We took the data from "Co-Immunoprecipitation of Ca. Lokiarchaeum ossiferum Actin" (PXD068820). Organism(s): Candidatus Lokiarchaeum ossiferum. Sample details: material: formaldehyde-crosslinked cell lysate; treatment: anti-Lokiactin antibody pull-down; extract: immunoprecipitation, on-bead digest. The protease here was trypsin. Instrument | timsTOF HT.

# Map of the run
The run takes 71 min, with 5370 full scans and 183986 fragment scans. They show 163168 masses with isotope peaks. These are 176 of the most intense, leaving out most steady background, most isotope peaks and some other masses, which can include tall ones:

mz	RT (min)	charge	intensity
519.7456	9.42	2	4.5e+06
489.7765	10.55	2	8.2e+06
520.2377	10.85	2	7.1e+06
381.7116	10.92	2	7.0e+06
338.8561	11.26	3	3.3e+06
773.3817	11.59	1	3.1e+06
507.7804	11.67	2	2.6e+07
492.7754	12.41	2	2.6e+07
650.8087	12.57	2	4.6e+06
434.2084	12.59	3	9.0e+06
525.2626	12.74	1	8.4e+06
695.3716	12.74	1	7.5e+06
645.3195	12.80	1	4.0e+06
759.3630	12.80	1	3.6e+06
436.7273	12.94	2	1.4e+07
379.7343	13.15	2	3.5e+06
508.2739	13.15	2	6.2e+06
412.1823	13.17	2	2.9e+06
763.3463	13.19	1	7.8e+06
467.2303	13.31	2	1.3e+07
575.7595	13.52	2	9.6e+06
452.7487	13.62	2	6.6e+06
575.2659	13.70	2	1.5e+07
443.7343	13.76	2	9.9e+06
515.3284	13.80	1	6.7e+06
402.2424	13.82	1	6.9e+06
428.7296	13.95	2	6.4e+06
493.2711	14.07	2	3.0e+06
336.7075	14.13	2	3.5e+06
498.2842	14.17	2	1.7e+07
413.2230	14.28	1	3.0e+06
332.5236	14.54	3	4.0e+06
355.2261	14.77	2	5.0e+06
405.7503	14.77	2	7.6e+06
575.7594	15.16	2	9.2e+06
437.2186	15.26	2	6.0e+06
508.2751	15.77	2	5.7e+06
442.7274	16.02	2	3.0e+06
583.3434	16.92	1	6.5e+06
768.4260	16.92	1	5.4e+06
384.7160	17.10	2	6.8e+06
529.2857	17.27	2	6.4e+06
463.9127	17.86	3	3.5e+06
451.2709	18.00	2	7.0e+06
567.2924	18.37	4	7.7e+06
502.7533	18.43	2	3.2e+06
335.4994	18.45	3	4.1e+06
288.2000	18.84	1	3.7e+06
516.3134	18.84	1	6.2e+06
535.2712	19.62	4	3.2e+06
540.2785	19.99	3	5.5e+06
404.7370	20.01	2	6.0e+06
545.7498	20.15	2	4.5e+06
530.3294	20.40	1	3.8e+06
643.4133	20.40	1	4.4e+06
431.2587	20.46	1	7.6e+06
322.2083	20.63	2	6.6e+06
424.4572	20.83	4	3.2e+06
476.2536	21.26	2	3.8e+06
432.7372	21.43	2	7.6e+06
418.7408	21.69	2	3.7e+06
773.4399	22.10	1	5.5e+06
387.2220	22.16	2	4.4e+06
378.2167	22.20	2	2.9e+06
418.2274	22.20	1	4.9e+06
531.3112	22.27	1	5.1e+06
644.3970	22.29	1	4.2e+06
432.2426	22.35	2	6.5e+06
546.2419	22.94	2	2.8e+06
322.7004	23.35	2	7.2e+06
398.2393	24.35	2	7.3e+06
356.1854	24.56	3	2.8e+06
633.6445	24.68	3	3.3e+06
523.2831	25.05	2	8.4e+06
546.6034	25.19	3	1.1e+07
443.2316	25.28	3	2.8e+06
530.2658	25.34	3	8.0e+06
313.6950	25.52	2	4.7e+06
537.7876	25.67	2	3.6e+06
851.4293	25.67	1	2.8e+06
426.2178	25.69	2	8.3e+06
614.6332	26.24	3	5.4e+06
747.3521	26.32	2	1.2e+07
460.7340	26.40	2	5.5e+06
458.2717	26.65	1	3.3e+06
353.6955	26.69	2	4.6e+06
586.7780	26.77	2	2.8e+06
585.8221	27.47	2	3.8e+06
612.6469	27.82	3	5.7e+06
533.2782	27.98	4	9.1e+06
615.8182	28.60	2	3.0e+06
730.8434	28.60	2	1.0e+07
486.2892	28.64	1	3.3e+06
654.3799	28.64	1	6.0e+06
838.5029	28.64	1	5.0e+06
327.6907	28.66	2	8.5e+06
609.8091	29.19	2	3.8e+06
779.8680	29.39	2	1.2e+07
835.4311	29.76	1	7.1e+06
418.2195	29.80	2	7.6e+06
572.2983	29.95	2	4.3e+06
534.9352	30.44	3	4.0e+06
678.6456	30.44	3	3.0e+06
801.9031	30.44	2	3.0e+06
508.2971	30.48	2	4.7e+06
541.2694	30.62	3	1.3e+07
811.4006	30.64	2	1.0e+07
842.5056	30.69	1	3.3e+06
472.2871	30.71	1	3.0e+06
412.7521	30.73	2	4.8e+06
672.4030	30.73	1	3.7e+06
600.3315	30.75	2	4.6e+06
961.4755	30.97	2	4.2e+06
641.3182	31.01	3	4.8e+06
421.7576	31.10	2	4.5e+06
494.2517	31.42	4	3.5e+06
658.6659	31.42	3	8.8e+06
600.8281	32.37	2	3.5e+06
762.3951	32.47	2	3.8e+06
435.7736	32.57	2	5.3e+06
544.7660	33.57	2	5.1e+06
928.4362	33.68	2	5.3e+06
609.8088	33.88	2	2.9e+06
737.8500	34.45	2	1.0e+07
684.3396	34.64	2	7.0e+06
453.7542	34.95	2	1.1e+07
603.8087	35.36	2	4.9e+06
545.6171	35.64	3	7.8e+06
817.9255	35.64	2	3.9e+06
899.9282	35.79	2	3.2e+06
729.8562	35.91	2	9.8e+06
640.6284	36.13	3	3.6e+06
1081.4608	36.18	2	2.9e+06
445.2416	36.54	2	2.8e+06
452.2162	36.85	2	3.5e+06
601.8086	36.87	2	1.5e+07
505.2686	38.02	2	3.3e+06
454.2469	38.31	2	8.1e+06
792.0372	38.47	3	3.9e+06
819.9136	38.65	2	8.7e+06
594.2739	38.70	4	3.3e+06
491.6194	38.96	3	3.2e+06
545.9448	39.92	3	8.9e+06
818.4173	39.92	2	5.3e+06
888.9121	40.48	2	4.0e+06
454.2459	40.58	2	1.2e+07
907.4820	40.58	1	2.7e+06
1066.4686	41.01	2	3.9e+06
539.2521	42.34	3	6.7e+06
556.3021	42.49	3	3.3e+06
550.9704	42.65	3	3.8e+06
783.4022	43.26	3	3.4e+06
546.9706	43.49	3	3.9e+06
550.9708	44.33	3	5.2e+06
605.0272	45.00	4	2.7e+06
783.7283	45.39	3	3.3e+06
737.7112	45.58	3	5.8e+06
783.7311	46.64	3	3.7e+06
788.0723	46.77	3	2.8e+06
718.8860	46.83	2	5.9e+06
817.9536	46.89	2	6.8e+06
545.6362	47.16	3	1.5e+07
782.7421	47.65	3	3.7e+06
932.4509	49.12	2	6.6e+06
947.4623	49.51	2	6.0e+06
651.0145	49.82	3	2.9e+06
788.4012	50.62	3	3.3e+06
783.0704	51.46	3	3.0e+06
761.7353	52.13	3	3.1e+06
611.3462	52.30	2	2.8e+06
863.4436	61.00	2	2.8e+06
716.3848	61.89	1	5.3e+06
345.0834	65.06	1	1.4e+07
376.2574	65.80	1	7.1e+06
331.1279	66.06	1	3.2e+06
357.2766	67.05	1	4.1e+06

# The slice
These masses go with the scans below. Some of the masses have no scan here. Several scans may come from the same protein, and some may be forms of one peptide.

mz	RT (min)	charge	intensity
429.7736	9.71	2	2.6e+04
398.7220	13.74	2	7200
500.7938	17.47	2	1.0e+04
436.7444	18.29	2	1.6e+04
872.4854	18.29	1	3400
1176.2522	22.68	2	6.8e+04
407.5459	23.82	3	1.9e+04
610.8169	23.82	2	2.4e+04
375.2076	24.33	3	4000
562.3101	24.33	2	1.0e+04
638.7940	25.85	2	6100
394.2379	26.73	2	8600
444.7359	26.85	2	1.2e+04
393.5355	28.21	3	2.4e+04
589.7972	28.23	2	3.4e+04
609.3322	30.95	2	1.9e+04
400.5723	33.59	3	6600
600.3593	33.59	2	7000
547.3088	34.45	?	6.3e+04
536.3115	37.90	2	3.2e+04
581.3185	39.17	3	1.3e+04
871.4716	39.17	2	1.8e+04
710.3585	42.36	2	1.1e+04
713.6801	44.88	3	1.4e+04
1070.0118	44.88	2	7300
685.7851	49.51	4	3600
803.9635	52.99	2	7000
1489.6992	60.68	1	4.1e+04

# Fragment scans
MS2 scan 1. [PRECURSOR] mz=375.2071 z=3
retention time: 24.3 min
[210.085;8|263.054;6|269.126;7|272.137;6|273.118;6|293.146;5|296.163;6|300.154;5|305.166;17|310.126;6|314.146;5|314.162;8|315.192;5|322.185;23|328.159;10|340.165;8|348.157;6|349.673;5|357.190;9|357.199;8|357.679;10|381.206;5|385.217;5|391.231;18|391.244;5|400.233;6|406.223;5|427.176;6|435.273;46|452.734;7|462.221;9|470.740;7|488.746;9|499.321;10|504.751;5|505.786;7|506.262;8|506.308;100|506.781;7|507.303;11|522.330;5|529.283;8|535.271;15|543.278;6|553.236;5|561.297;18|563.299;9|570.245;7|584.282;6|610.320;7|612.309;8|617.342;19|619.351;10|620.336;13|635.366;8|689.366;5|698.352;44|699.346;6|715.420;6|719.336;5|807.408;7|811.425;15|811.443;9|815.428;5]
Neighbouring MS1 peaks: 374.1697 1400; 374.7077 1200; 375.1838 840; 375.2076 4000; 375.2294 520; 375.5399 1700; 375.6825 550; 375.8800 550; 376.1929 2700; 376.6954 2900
Peak assignments: 462.221 [y4], 561.297 [y5], 698.352 [y6], 349.673 [y6^2], 811.425 [y7], 406.223 [y7^2], 543.278 [y5-H2O], 272.137 [y5-H2O^2], 296.163 [b3-NH3]
Ranked matches:
- LAQLHVEEGK	0.90

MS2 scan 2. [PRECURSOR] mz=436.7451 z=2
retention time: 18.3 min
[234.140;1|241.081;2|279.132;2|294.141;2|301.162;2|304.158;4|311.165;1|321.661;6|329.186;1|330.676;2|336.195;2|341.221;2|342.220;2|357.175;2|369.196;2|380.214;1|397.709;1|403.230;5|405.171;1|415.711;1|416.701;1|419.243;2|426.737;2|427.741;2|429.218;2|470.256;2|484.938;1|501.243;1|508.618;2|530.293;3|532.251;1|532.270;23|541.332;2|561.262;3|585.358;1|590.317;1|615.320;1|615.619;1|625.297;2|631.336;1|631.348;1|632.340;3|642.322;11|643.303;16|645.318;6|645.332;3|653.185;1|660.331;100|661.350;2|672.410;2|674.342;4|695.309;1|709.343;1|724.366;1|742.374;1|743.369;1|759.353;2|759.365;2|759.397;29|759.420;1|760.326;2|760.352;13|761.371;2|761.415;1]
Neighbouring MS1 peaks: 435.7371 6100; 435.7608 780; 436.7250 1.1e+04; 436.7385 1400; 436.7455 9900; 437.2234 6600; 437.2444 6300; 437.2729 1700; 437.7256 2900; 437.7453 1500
Peak assignments: 304.158 [y2], 403.230 [y3], 532.270 [y4], 660.331 [y5], 759.397 [y6], 341.221 [b3], 470.256 [b4], 642.322 [y5-H2O], 643.303 [y5-NH3], 321.661 [y5-H2O^2], 742.374 [y6-NH3], 427.741 [p-H2O^2], 357.175 [internal VQE]
Ranked matches:
- IVQEVER	0.99

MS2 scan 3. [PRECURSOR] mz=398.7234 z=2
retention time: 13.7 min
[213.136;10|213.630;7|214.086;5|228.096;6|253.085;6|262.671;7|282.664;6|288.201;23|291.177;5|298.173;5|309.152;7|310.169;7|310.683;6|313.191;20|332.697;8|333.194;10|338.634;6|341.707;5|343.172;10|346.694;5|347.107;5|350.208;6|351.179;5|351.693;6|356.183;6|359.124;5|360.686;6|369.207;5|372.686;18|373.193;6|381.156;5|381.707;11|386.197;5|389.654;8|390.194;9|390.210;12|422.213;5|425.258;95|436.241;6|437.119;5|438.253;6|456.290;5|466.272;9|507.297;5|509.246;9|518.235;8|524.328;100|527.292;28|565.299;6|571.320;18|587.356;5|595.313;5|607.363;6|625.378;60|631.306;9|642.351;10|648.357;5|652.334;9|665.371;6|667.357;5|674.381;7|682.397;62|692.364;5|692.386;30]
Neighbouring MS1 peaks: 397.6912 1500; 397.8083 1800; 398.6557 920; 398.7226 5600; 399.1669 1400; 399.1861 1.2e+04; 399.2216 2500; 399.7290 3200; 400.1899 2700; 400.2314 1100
Peak assignments: 288.201 [y2], 425.258 [y3], 524.328 [y4], 262.671 [y4^2], 625.378 [y5], 313.191 [y5^2], 682.397 [y6], 341.707 [y6^2], 509.246 [b5], 507.297 [y4-NH3], 607.363 [y5-H2O], 665.371 [y6-NH3], 332.697 [y6-H2O^2], 333.194 [y6-NH3^2], 390.210 [p-NH3^2]
Ranked matches:
- NGTVHIR	0.80

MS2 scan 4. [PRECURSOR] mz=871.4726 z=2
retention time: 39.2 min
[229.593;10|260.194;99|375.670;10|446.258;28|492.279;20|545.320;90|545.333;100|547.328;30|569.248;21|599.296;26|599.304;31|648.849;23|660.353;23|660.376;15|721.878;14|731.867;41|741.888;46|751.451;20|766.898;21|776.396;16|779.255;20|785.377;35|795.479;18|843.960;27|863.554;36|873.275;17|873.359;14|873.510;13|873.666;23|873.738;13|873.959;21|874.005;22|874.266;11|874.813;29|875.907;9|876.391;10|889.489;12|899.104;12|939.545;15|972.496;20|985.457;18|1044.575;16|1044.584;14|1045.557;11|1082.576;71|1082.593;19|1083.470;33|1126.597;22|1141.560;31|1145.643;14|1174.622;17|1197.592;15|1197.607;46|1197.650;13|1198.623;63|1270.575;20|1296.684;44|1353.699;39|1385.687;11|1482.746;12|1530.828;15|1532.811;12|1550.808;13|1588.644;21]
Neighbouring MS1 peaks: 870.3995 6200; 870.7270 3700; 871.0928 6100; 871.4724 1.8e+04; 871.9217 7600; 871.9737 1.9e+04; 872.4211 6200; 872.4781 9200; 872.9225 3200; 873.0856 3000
Peak assignments: 260.194 [y2], 446.258 [y4], 545.333 [y5], 660.353 [y6], 1044.575 [y9], 1082.576 [b9], 1197.607 [b10], 599.304 [b10^2], 1296.684 [b11], 648.849 [b11^2], 1353.699 [b12], 1482.746 [b13], 741.888 [b13^2]
Ranked matches:
- IVQEVERIDDVGELK	0.90

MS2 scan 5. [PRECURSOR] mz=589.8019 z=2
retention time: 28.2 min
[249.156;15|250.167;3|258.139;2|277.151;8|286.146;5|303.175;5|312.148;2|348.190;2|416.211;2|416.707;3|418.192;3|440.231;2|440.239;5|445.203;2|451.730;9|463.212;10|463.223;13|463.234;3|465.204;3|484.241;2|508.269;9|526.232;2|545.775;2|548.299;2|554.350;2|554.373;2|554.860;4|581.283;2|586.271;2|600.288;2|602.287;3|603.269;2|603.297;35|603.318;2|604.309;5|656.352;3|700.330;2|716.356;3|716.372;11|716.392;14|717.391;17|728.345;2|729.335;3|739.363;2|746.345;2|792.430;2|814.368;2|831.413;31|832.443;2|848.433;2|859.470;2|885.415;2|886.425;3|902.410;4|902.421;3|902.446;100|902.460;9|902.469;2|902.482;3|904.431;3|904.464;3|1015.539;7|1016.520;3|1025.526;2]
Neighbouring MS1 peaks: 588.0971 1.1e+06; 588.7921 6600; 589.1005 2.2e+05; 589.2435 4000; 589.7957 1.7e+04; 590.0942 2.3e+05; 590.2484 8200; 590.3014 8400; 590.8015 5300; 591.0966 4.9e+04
Peak assignments: 303.175 [y2], 440.239 [y3], 603.297 [y4], 716.392 [y5], 831.413 [y6], 416.211 [y6^2], 902.446 [y7], 451.730 [y7^2], 1015.539 [y8], 508.269 [y8^2], 277.151 [b2], 348.190 [b3], 463.223 [b4], 739.363 [b6], 286.146 [y2-NH3], 586.271 [y4-NH3], 814.368 [y6-NH3], 885.415 [y7-NH3], 445.203 [b4-H2O], 249.156 [a2], 581.283 [p-NH3^2], 886.425 [y7-NH3 13C]
Ranked matches:
- YIADIYHQR	0.99

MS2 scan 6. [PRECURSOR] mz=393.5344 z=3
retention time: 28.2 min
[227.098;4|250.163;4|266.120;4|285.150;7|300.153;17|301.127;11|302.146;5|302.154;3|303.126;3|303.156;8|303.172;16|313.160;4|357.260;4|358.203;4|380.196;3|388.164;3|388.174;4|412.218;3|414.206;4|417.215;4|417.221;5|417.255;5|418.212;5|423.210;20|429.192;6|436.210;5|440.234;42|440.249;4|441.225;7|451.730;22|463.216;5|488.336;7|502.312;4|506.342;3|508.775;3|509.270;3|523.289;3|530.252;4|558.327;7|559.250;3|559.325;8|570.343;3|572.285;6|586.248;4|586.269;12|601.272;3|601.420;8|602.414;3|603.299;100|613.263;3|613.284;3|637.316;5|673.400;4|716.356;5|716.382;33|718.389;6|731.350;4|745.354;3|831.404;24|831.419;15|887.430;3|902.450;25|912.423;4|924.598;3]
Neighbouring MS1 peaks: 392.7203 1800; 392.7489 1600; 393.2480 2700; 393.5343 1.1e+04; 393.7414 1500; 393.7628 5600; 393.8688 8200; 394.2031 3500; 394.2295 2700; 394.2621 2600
Same neutral mass as scan 5, at another charge and at about the same time. The peaks in common include scan 5's b4, y2, y3, y4, y5, y6, y7 and y7^2.
Peak assignments: 303.172 [y2], 440.234 [y3], 603.299 [y4], 302.154 [y4^2], 716.382 [y5], 831.404 [y6], 902.450 [y7], 451.730 [y7^2], 463.216 [b4], 423.210 [y3-NH3], 586.269 [y4-NH3], 300.153 [internal IAD], 301.127 [internal YH]
Ranked matches:
- YIADIYHQR	0.99

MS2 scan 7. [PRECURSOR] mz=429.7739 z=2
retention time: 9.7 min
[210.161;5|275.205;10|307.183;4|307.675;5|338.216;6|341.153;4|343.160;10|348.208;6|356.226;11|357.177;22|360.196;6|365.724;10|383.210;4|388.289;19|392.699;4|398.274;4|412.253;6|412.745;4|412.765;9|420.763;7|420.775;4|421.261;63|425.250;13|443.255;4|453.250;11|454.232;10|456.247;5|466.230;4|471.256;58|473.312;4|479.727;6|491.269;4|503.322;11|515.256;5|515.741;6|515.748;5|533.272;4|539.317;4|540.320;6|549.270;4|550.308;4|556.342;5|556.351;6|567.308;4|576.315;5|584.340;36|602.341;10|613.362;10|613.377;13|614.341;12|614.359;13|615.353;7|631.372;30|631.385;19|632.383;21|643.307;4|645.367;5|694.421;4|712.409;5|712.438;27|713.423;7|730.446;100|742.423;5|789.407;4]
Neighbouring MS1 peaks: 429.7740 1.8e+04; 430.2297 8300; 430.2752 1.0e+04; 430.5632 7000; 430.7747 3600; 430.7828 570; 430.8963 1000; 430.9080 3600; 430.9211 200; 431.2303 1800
Peak assignments: 275.205 [y2], 388.289 [y3], 503.322 [y4], 631.372 [y5], 730.446 [y6], 365.724 [y6^2], 356.226 [b3], 471.256 [b4], 584.340 [b5], 712.438 [b6], 613.362 [y5-H2O], 614.359 [y5-NH3], 307.183 [y5-H2O^2], 307.675 [y5-NH3^2], 713.423 [y6-NH3], 210.161 [b2-H2O], 338.216 [b3-H2O], 453.250 [b4-H2O], 454.232 [b4-NH3], 567.308 [b5-NH3], 694.421 [b6-H2O], 348.208 [b6-NH3^2], 556.342 [a5], 420.763 [p-H2O^2], 421.261 [p-NH3^2], 343.160 [internal VQD], 357.177 [internal QDI], 456.247 [internal VQDI]
Ranked matches:
- KVQDIKK	0.90

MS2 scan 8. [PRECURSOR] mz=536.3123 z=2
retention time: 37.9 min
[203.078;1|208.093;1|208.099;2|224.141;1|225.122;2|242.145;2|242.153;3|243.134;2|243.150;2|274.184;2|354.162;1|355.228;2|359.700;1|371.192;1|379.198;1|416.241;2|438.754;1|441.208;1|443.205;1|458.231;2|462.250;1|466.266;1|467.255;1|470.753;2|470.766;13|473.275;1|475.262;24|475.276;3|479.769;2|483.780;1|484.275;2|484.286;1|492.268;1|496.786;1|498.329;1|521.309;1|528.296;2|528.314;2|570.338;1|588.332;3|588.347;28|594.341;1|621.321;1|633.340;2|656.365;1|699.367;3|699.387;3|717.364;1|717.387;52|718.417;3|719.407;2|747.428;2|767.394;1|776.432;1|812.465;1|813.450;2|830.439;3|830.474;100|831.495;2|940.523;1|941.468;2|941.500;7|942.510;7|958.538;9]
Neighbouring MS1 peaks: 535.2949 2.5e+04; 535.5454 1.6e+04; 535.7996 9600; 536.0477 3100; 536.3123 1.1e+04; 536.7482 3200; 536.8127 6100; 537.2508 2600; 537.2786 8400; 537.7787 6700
Peak assignments: 274.184 [y2], 475.262 [y4], 588.347 [y5], 717.387 [y6], 830.474 [y7], 958.538 [y8], 479.769 [y8^2], 242.153 [b2], 355.228 [b3], 484.275 [b4], 458.231 [y4-NH3], 570.338 [y5-H2O], 699.387 [y6-H2O], 812.465 [y7-H2O], 813.450 [y7-NH3], 940.523 [y8-H2O], 941.500 [y8-NH3], 470.766 [y8-H2O^2], 224.141 [b2-H2O], 225.122 [b2-NH3], 466.266 [b4-H2O], 467.255 [b4-NH3], 243.134 [internal IE], 371.192 [internal QIE], 942.510 [y8-NH3 13C]
Ranked matches:
- IQIEISNVR	0.99

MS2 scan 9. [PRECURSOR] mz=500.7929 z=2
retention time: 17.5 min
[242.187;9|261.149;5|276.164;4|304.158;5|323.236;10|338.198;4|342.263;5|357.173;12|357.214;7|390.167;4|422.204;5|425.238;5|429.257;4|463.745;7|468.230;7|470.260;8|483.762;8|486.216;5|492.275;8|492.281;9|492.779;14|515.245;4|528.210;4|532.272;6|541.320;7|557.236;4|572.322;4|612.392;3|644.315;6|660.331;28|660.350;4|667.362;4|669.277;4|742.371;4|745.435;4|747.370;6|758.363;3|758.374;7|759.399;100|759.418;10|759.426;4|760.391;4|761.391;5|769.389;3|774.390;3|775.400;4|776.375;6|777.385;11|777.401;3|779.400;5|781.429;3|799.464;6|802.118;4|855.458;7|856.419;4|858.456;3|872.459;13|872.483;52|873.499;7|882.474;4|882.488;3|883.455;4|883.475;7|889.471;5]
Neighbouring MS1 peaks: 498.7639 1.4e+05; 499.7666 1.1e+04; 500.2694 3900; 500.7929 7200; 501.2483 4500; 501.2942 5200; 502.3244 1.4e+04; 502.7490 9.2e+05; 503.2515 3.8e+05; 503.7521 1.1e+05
Against scan 2, the neutral mass is about 128.10 Da heavier. Shared peaks include that scan's y2, y4, y5 and y6.
Peak assignments: 304.158 [y2], 532.272 [y4], 660.331 [y5], 759.399 [y6], 872.483 [y7], 242.187 [b2], 515.245 [y4-NH3], 742.371 [y6-NH3], 855.458 [y7-NH3], 492.281 [p-NH3^2], 470.260 [internal IVQE], 486.216 [internal QEVE]
Ranked matches:
- KIVQEVER	0.99

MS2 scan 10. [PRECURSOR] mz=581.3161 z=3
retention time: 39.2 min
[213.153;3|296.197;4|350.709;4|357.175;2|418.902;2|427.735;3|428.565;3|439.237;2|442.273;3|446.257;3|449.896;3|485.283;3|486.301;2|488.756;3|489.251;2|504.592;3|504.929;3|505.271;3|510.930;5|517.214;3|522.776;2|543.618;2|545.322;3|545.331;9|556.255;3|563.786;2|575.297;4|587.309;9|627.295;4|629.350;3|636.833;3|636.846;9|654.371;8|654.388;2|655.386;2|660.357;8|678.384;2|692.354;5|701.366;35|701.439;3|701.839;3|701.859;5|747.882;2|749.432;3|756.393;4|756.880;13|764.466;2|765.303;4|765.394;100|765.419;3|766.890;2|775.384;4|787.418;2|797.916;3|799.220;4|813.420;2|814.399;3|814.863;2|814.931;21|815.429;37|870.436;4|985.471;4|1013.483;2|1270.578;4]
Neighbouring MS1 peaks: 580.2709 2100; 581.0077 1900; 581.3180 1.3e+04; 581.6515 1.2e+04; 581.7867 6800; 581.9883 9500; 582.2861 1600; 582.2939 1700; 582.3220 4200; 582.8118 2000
Same neutral mass as scan 4, at another charge and at about the same time. Recurring here: scan 4's y4, y5 and y6.
Peak assignments: 446.257 [y4], 545.331 [y5], 660.357 [y6], 775.384 [y7], 587.309 [y10^2], 636.846 [y11^2], 701.366 [y12^2], 765.394 [y13^2], 814.931 [y14^2], 543.618 [y14^3], 427.735 [b7^2], 692.354 [y12-H2O^2], 756.393 [y13-H2O^2], 756.880 [y13-NH3^2], 357.175 [internal VQE], 815.429 [y14^2 13C]
Ranked matches:
- IVQEVERIDDVGELK	0.99

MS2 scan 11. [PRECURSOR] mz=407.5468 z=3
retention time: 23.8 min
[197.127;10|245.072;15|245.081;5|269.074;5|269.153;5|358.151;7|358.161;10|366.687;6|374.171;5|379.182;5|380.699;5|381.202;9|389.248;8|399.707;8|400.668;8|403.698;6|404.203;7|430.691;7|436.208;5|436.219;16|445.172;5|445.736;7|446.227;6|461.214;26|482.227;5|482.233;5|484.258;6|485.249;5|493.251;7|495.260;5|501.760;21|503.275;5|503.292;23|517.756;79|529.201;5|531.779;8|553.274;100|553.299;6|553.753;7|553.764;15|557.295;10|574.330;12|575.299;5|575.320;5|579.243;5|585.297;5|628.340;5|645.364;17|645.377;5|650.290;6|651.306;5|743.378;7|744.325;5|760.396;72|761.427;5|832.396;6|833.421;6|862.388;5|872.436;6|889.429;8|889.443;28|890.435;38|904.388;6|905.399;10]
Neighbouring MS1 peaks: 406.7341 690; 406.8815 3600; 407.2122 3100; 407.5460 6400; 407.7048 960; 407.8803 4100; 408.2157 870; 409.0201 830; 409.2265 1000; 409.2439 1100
Peak assignments: 389.248 [y3], 503.292 [y4], 574.330 [y5], 645.364 [y6], 760.396 [y7], 380.699 [y7^2], 889.443 [y8], 501.760 [y9^2], 575.299 [y10^2], 832.396 [b8], 557.295 [y5-NH3], 628.340 [y6-NH3], 743.378 [y7-NH3], 436.219 [y8-H2O^2], 493.251 [y9-NH3^2], 358.161 [internal LED]
Ranked matches:
- AFLEDAANNKK	0.99

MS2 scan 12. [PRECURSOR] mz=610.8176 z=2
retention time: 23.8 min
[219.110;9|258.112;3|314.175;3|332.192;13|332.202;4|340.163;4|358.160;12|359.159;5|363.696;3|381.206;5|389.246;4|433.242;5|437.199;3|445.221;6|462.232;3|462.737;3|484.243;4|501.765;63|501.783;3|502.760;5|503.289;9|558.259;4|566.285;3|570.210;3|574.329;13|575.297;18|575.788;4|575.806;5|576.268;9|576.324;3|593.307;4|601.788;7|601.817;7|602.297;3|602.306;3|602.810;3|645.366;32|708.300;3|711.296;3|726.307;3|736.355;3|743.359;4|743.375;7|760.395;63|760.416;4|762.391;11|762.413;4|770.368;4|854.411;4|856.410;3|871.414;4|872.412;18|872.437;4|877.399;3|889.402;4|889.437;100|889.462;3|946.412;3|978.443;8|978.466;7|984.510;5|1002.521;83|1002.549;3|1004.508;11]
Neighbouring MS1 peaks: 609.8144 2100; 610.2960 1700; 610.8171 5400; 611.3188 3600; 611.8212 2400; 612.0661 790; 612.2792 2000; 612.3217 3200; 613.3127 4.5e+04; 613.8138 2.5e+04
The same neutral mass as scan 11, at another charge and at about the same time. Shared peaks include that scan's y3, y4, y5, y6, y7, y8, y9^2 and y10^2.
Peak assignments: 389.246 [y3], 503.289 [y4], 574.329 [y5], 645.366 [y6], 760.395 [y7], 889.437 [y8], 445.221 [y8^2], 1002.521 [y9], 501.765 [y9^2], 575.297 [y10^2], 219.110 [b2], 332.202 [b3], 576.268 [b5], 946.412 [b9], 743.375 [y7-NH3], 871.414 [y8-H2O], 872.412 [y8-NH3], 984.510 [y9-H2O], 566.285 [y10-H2O^2], 558.259 [b5-H2O], 601.817 [p-H2O^2], 602.306 [p-NH3^2], 358.160 [internal LED], 602.810 [p-NH3^2 13C]
Ranked matches:
- AFLEDAANNKK	0.99

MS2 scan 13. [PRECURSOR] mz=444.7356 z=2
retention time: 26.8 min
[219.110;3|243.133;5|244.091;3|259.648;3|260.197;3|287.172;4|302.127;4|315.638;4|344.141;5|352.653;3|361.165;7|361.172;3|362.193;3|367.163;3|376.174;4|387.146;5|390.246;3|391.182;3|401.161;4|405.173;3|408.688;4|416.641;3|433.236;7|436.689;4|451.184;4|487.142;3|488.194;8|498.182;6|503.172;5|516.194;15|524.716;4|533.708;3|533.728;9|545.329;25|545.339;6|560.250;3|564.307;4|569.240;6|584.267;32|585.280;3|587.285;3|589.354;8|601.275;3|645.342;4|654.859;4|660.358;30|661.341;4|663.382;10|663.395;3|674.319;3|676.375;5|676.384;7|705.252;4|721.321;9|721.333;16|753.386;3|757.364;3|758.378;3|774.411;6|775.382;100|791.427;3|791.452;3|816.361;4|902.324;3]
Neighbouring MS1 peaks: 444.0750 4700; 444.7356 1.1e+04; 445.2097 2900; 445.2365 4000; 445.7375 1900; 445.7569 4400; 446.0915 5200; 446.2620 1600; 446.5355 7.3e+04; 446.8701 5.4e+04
Compared with scan 10, the neutral mass is about 853.47 Da lighter. The peaks in common include that scan's y5, y6 and y7.
Peak assignments: 260.197 [y2], 545.329 [y5], 660.358 [y6], 775.382 [y7], 344.141 [b3], 757.364 [y7-H2O]
Ranked matches:
- IDDVGELK	0.55

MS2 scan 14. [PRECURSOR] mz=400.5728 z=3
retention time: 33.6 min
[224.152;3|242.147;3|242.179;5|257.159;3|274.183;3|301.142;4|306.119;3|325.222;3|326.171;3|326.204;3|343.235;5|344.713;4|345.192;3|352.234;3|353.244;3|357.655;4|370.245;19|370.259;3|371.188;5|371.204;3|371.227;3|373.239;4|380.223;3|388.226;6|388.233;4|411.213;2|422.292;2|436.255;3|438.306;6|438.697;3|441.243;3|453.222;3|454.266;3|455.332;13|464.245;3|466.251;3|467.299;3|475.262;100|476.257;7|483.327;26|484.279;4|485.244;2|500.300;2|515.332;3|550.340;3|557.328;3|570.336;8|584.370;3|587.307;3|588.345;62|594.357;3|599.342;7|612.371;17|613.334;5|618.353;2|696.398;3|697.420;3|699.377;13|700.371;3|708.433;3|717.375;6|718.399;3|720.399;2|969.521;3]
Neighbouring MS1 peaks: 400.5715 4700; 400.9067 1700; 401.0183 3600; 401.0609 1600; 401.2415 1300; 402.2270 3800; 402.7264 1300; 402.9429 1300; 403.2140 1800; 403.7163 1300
Relative to scan 8, the neutral mass is about 128.09 Da heavier. Recurring here: scan 8's y2, y4 and y5. Shifted by that mass: scan 8's b2 to 370.245 (b3 here), b3 to 483.327 (b4 here), b4 to 612.371 (b5 here).
Peak assignments: 274.183 [y2], 388.233 [y3], 475.262 [y4], 588.345 [y5], 370.245 [b3], 483.327 [b4], 612.371 [b5], 257.159 [y2-NH3], 371.204 [y3-NH3], 570.336 [y5-H2O], 699.377 [y6-H2O], 700.371 [y6-NH3], 352.234 [b3-H2O], 594.357 [b5-H2O], 708.433 [b6-NH3], 455.332 [a4], 242.147 [internal IQ], 484.279 [internal IQIE]
Ranked matches:
- KIQIEISNVR	0.99

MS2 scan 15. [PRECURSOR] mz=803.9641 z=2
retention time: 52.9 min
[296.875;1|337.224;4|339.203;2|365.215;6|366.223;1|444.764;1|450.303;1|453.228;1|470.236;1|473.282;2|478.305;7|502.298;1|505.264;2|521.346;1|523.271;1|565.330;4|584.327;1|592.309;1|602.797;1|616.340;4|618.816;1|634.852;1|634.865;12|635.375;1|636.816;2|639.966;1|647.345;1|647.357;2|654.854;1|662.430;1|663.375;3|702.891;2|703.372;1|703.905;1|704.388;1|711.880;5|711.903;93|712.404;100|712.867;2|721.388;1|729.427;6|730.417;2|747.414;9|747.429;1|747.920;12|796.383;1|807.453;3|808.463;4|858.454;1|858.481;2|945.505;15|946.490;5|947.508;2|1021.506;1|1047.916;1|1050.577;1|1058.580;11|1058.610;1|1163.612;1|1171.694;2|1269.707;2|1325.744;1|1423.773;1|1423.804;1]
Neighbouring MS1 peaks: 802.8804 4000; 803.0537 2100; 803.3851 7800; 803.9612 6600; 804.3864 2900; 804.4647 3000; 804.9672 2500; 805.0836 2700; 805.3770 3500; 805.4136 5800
Peak assignments: 502.298 [y4], 616.340 [y5], 729.427 [y6], 858.481 [y7], 945.505 [y8], 1058.580 [y9], 634.865 [y11^2], 1325.744 [y12], 663.375 [y12^2], 711.903 [y13^2], 747.414 [y14^2], 339.203 [b4], 662.430 [b7], 712.404 [y6-NH3], 654.854 [y12-NH3^2], 702.891 [y13-H2O^2], 470.236 [internal LNQN], 478.305 [internal PGPII], 747.920 [y14^2 13C]
Ranked matches:
- IAPGPIISELNQNLK	0.99

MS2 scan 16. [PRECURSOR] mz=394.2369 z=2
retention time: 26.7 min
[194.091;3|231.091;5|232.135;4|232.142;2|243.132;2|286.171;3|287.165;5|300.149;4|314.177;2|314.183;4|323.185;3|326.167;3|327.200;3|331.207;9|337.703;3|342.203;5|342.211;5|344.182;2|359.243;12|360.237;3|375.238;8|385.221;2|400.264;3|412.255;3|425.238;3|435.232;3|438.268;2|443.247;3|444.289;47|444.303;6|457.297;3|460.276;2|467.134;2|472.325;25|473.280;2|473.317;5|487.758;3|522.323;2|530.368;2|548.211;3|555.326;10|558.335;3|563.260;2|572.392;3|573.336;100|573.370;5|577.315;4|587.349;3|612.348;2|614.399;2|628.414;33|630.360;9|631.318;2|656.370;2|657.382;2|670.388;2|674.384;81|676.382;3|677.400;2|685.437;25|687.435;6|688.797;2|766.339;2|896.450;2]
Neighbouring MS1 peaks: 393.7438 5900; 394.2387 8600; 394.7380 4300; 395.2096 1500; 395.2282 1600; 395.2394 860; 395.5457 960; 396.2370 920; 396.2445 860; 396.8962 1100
Peak assignments: 232.142 [y2], 331.207 [y3], 444.289 [y4], 573.336 [y5], 674.384 [y6], 344.182 [b3], 314.183 [y3-NH3], 555.326 [y5-H2O], 656.370 [y6-H2O], 326.167 [b3-H2O], 243.132 [internal EL], 342.203 [internal ELV]
Ranked matches:
- LTELVGR	0.90

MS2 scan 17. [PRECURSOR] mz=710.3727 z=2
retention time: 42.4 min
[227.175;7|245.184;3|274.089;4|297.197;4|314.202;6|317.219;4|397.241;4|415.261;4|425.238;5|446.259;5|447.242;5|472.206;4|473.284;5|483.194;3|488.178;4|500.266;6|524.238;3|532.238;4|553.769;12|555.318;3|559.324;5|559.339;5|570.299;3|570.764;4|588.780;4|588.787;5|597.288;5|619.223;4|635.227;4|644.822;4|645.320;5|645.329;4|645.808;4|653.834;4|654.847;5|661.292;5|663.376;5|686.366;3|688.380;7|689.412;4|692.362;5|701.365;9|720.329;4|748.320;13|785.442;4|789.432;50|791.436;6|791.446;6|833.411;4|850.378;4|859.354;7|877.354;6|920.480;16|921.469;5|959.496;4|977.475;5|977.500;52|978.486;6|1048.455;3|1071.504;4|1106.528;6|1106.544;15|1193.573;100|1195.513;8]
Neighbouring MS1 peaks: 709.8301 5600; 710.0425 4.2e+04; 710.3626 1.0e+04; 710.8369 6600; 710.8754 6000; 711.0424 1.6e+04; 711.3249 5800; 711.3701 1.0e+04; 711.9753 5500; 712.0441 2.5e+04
Peak assignments: 317.219 [y3], 446.259 [y4], 559.339 [y5], 688.380 [y6], 789.432 [y7], 920.480 [y8], 977.500 [y9], 1106.544 [y10], 553.769 [y10^2], 1193.573 [y11], 597.288 [y11^2], 653.834 [y12^2], 227.175 [b2], 314.202 [b3], 500.266 [b5], 959.496 [y9-H2O], 588.780 [y11-NH3^2], 644.822 [y12-H2O^2], 645.320 [y12-NH3^2], 425.238 [b4-H2O], 701.365 [p-H2O^2], 645.329 [y12-H2O^2 13C]
Ranked matches:
- ILSEGMTELEVAK	0.99

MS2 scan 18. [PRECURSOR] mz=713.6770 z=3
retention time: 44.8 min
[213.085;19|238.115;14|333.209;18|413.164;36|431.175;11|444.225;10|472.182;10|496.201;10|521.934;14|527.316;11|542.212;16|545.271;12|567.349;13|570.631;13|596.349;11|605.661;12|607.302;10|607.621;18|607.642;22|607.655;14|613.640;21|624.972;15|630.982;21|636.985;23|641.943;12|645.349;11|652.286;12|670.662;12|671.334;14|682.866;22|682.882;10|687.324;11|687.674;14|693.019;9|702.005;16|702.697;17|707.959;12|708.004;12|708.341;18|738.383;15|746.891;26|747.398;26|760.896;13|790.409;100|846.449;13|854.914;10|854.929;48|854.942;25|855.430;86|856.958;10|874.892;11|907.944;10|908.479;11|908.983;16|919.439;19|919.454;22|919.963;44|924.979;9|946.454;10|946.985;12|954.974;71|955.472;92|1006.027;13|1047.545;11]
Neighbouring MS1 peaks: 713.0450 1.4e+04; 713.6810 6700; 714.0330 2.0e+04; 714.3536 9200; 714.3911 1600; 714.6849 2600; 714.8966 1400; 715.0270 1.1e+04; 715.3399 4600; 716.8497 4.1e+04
Peak assignments: 333.209 [y3], 682.866 [y11^2], 746.891 [y12^2], 790.409 [y13^2], 854.929 [y14^2], 919.454 [y15^2], 954.974 [y16^2], 636.985 [y16^3], 670.662 [y17^3], 431.175 [b4], 738.383 [y12-NH3^2], 946.454 [y16-NH3^2], 213.085 [b2-H2O], 413.164 [b4-H2O], 542.212 [b5-H2O], 708.004 [p-NH3^3], 708.341 [p-NH3^3 13C], 747.398 [y12^2 13C], 855.430 [y14^2 13C], 919.963 [y15^2 13C], 955.472 [y16^2 13C]
Ranked matches:
- ETAEESQNYHLLYLDVSK	0.90

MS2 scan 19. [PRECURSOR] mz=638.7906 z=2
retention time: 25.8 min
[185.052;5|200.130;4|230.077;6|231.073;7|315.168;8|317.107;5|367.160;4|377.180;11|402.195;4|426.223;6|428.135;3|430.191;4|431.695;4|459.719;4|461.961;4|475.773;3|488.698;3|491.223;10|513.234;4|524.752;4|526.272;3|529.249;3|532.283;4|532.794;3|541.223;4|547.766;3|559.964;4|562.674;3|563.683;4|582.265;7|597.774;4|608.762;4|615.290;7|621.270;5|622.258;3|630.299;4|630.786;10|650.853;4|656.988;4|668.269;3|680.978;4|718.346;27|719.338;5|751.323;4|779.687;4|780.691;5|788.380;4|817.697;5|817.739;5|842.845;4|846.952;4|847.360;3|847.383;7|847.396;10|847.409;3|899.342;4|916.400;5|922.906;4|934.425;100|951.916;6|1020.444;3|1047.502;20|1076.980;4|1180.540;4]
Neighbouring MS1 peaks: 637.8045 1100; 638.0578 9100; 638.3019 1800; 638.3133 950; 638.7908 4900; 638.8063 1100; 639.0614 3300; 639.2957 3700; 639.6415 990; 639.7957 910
Peak assignments: 377.180 [y3], 491.223 [y4], 718.346 [y6], 847.396 [y7], 934.425 [y8], 1047.502 [y9], 230.077 [b2], 430.191 [b4], 916.400 [y8-H2O], 541.223 [b5-H2O], 315.168 [a3], 402.195 [a4], 317.107 [internal NDS]
Ranked matches:
- NN[+0.9840]ISENLNDSR	0.50
- N[+0.9840]NISENLNDSR	0.50

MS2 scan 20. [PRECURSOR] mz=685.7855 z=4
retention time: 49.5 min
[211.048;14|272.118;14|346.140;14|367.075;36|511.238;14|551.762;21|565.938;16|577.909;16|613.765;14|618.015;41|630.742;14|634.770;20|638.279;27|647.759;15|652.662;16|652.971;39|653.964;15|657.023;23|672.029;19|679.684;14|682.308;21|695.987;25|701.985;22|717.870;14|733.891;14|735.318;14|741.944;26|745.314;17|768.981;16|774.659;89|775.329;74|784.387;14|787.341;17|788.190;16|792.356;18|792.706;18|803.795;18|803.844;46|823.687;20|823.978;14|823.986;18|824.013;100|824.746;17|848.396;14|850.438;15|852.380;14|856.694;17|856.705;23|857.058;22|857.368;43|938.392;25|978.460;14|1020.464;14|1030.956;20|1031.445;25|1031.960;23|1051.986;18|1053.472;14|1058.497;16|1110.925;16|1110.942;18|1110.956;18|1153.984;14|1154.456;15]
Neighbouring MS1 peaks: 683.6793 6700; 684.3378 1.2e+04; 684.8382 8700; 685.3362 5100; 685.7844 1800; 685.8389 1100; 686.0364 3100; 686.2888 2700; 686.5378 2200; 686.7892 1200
Peak assignments: nothing assigned
Ranked matches: unassigned

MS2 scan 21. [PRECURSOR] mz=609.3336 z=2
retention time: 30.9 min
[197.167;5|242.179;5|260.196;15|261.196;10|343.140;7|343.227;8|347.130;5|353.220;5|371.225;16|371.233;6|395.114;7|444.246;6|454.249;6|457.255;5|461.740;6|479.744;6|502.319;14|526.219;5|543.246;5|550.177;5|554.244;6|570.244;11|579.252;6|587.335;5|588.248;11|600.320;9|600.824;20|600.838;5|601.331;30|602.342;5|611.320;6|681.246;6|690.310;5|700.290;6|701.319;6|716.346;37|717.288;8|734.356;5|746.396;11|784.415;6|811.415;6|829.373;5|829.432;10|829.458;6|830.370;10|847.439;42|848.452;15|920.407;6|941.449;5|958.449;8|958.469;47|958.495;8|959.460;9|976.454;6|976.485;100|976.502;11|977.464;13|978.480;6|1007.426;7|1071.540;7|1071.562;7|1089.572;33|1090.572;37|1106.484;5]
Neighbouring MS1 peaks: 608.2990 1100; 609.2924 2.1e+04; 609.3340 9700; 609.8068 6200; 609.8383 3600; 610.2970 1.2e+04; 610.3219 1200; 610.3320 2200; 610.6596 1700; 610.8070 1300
Peak assignments: 260.196 [y2], 502.319 [y4], 746.396 [y6], 847.439 [y7], 976.485 [y8], 1089.572 [y9], 371.233 [b3], 601.331 [b5], 716.346 [b6], 829.432 [b7], 958.469 [b8], 479.744 [b8^2], 1071.562 [b9], 959.460 [y8-NH3], 353.220 [b3-H2O], 811.415 [b7-H2O], 941.449 [b8-NH3], 600.320 [p-H2O^2], 600.824 [p-NH3^2], 1090.572 [y9 13C]
Ranked matches:
- KIETEDLELK	0.99

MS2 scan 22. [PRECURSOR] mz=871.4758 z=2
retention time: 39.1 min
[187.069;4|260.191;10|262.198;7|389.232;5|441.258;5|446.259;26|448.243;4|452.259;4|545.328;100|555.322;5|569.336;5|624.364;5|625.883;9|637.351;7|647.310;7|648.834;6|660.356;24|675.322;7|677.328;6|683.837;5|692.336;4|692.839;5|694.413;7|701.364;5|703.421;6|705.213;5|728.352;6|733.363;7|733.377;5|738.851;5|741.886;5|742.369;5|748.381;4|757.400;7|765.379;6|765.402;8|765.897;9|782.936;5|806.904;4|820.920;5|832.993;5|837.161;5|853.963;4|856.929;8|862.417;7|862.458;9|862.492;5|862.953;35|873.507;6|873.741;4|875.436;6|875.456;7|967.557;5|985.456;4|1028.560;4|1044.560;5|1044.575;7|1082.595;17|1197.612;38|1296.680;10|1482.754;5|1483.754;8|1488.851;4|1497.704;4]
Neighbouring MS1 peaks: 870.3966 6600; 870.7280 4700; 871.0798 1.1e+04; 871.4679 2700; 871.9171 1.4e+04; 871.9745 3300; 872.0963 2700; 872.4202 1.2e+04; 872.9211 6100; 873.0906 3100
Same precursor as scan 4 and at about the same time. The peaks in common include that scan's b11, b11^2, b13, b13^2, y4, y5, y6 and y9.
Peak assignments: 389.232 [y3], 446.259 [y4], 545.328 [y5], 660.356 [y6], 1044.575 [y9], 701.364 [y12^2], 765.402 [y13^2], 569.336 [b5], 967.557 [b8], 1082.595 [b9], 1197.612 [b10], 1296.680 [b11], 648.834 [b11^2], 1482.754 [b13], 741.886 [b13^2], 692.839 [y12-NH3^2], 452.259 [b4-H2O], 733.363 [b13-NH3^2], 862.458 [p-H2O^2], 862.953 [p-NH3^2], 765.897 [y13^2 13C], 1483.754 [b13 13C]
Ranked matches:
- IVQEVERIDDVGELK	0.99

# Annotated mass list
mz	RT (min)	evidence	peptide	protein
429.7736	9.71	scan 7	KVQDIKK	Phosphoserine phosphatase (A0ABY6HWM6)
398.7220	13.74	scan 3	NGTVHIR (uncertain)	rpl10, if the peptide is right
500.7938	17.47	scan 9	KIVQEVER	Phosphoserine phosphatase (A0ABY6HWM6)
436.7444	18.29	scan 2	IVQEVER	Phosphoserine phosphatase (A0ABY6HWM6)
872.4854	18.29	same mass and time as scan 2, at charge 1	IVQEVER	Phosphoserine phosphatase (A0ABY6HWM6)
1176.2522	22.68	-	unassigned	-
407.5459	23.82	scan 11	AFLEDAANNKK	Phosphoserine phosphatase (A0ABY6HWM6)
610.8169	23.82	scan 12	AFLEDAANNKK	Phosphoserine phosphatase (A0ABY6HWM6)
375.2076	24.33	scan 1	LAQLHVEEGK	Methionine aminopeptidase 1, mitochondrial (A0ABY6HPR6)
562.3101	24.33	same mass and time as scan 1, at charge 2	LAQLHVEEGK	Methionine aminopeptidase 1, mitochondrial (A0ABY6HPR6)
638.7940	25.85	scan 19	NN[+0.9840]ISENLNDSR (site uncertain)	Phosphoserine phosphatase (A0ABY6HWM6)
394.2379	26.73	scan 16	LTELVGR	rpl10
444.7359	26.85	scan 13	IDDVGELK (uncertain)	Phosphoserine phosphatase (A0ABY6HWM6), if the peptide is right
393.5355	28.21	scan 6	YIADIYHQR	Phosphoserine phosphatase (A0ABY6HWM6)
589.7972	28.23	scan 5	YIADIYHQR	Phosphoserine phosphatase (A0ABY6HWM6)
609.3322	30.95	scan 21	KIETEDLELK	Phosphoserine phosphatase (A0ABY6HWM6)
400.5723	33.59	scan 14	KIQIEISNVR	Phosphoserine phosphatase (A0ABY6HWM6)
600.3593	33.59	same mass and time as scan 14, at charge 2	KIQIEISNVR	Phosphoserine phosphatase (A0ABY6HWM6)
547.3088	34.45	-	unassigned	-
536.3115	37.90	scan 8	IQIEISNVR	Phosphoserine phosphatase (A0ABY6HWM6)
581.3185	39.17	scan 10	IVQEVERIDDVGELK	Phosphoserine phosphatase (A0ABY6HWM6)
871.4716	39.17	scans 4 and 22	IVQEVERIDDVGELK	Phosphoserine phosphatase (A0ABY6HWM6)
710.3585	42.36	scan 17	ILSEGMTELEVAK	Methionine aminopeptidase 1, mitochondrial (A0ABY6HPR6)
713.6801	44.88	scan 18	ETAEESQNYHLLYLDVSK	Phosphoserine phosphatase (A0ABY6HWM6)
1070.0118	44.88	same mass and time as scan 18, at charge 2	ETAEESQNYHLLYLDVSK	Phosphoserine phosphatase (A0ABY6HWM6)
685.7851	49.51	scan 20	unassigned	-
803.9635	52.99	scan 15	IAPGPIISELNQNLK	rpl10
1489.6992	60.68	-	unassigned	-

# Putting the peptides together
- Scans 1 and 17: 2 peptides of Methionine aminopeptidase 1, mitochondrial (NEF87_001795, A0ABY6HPR6). These scans cover residues 96-105 and 168-180 of its 366 residues.
- Scans 2, 4, 5, 6, 7, 8, 9, 10, 11, 12, 14, 18, 19, 21 and 22: 11 peptides of Phosphoserine phosphatase (NEF87_004048, A0ABY6HWM6). These scans cover residues 112-127, 146-155, 171-177, 180-190, 229-238, 290-307, 328-336 and 391-401 of its 401 residues. Scan 13 may belong here too.
- Scans 15 and 16: 2 peptides of Large ribosomal subunit protein uL10 (rpl10, A0ABY6HZQ0). These scans cover residues 19-25 and 130-144 of its 319 residues. Scan 3 may belong here too.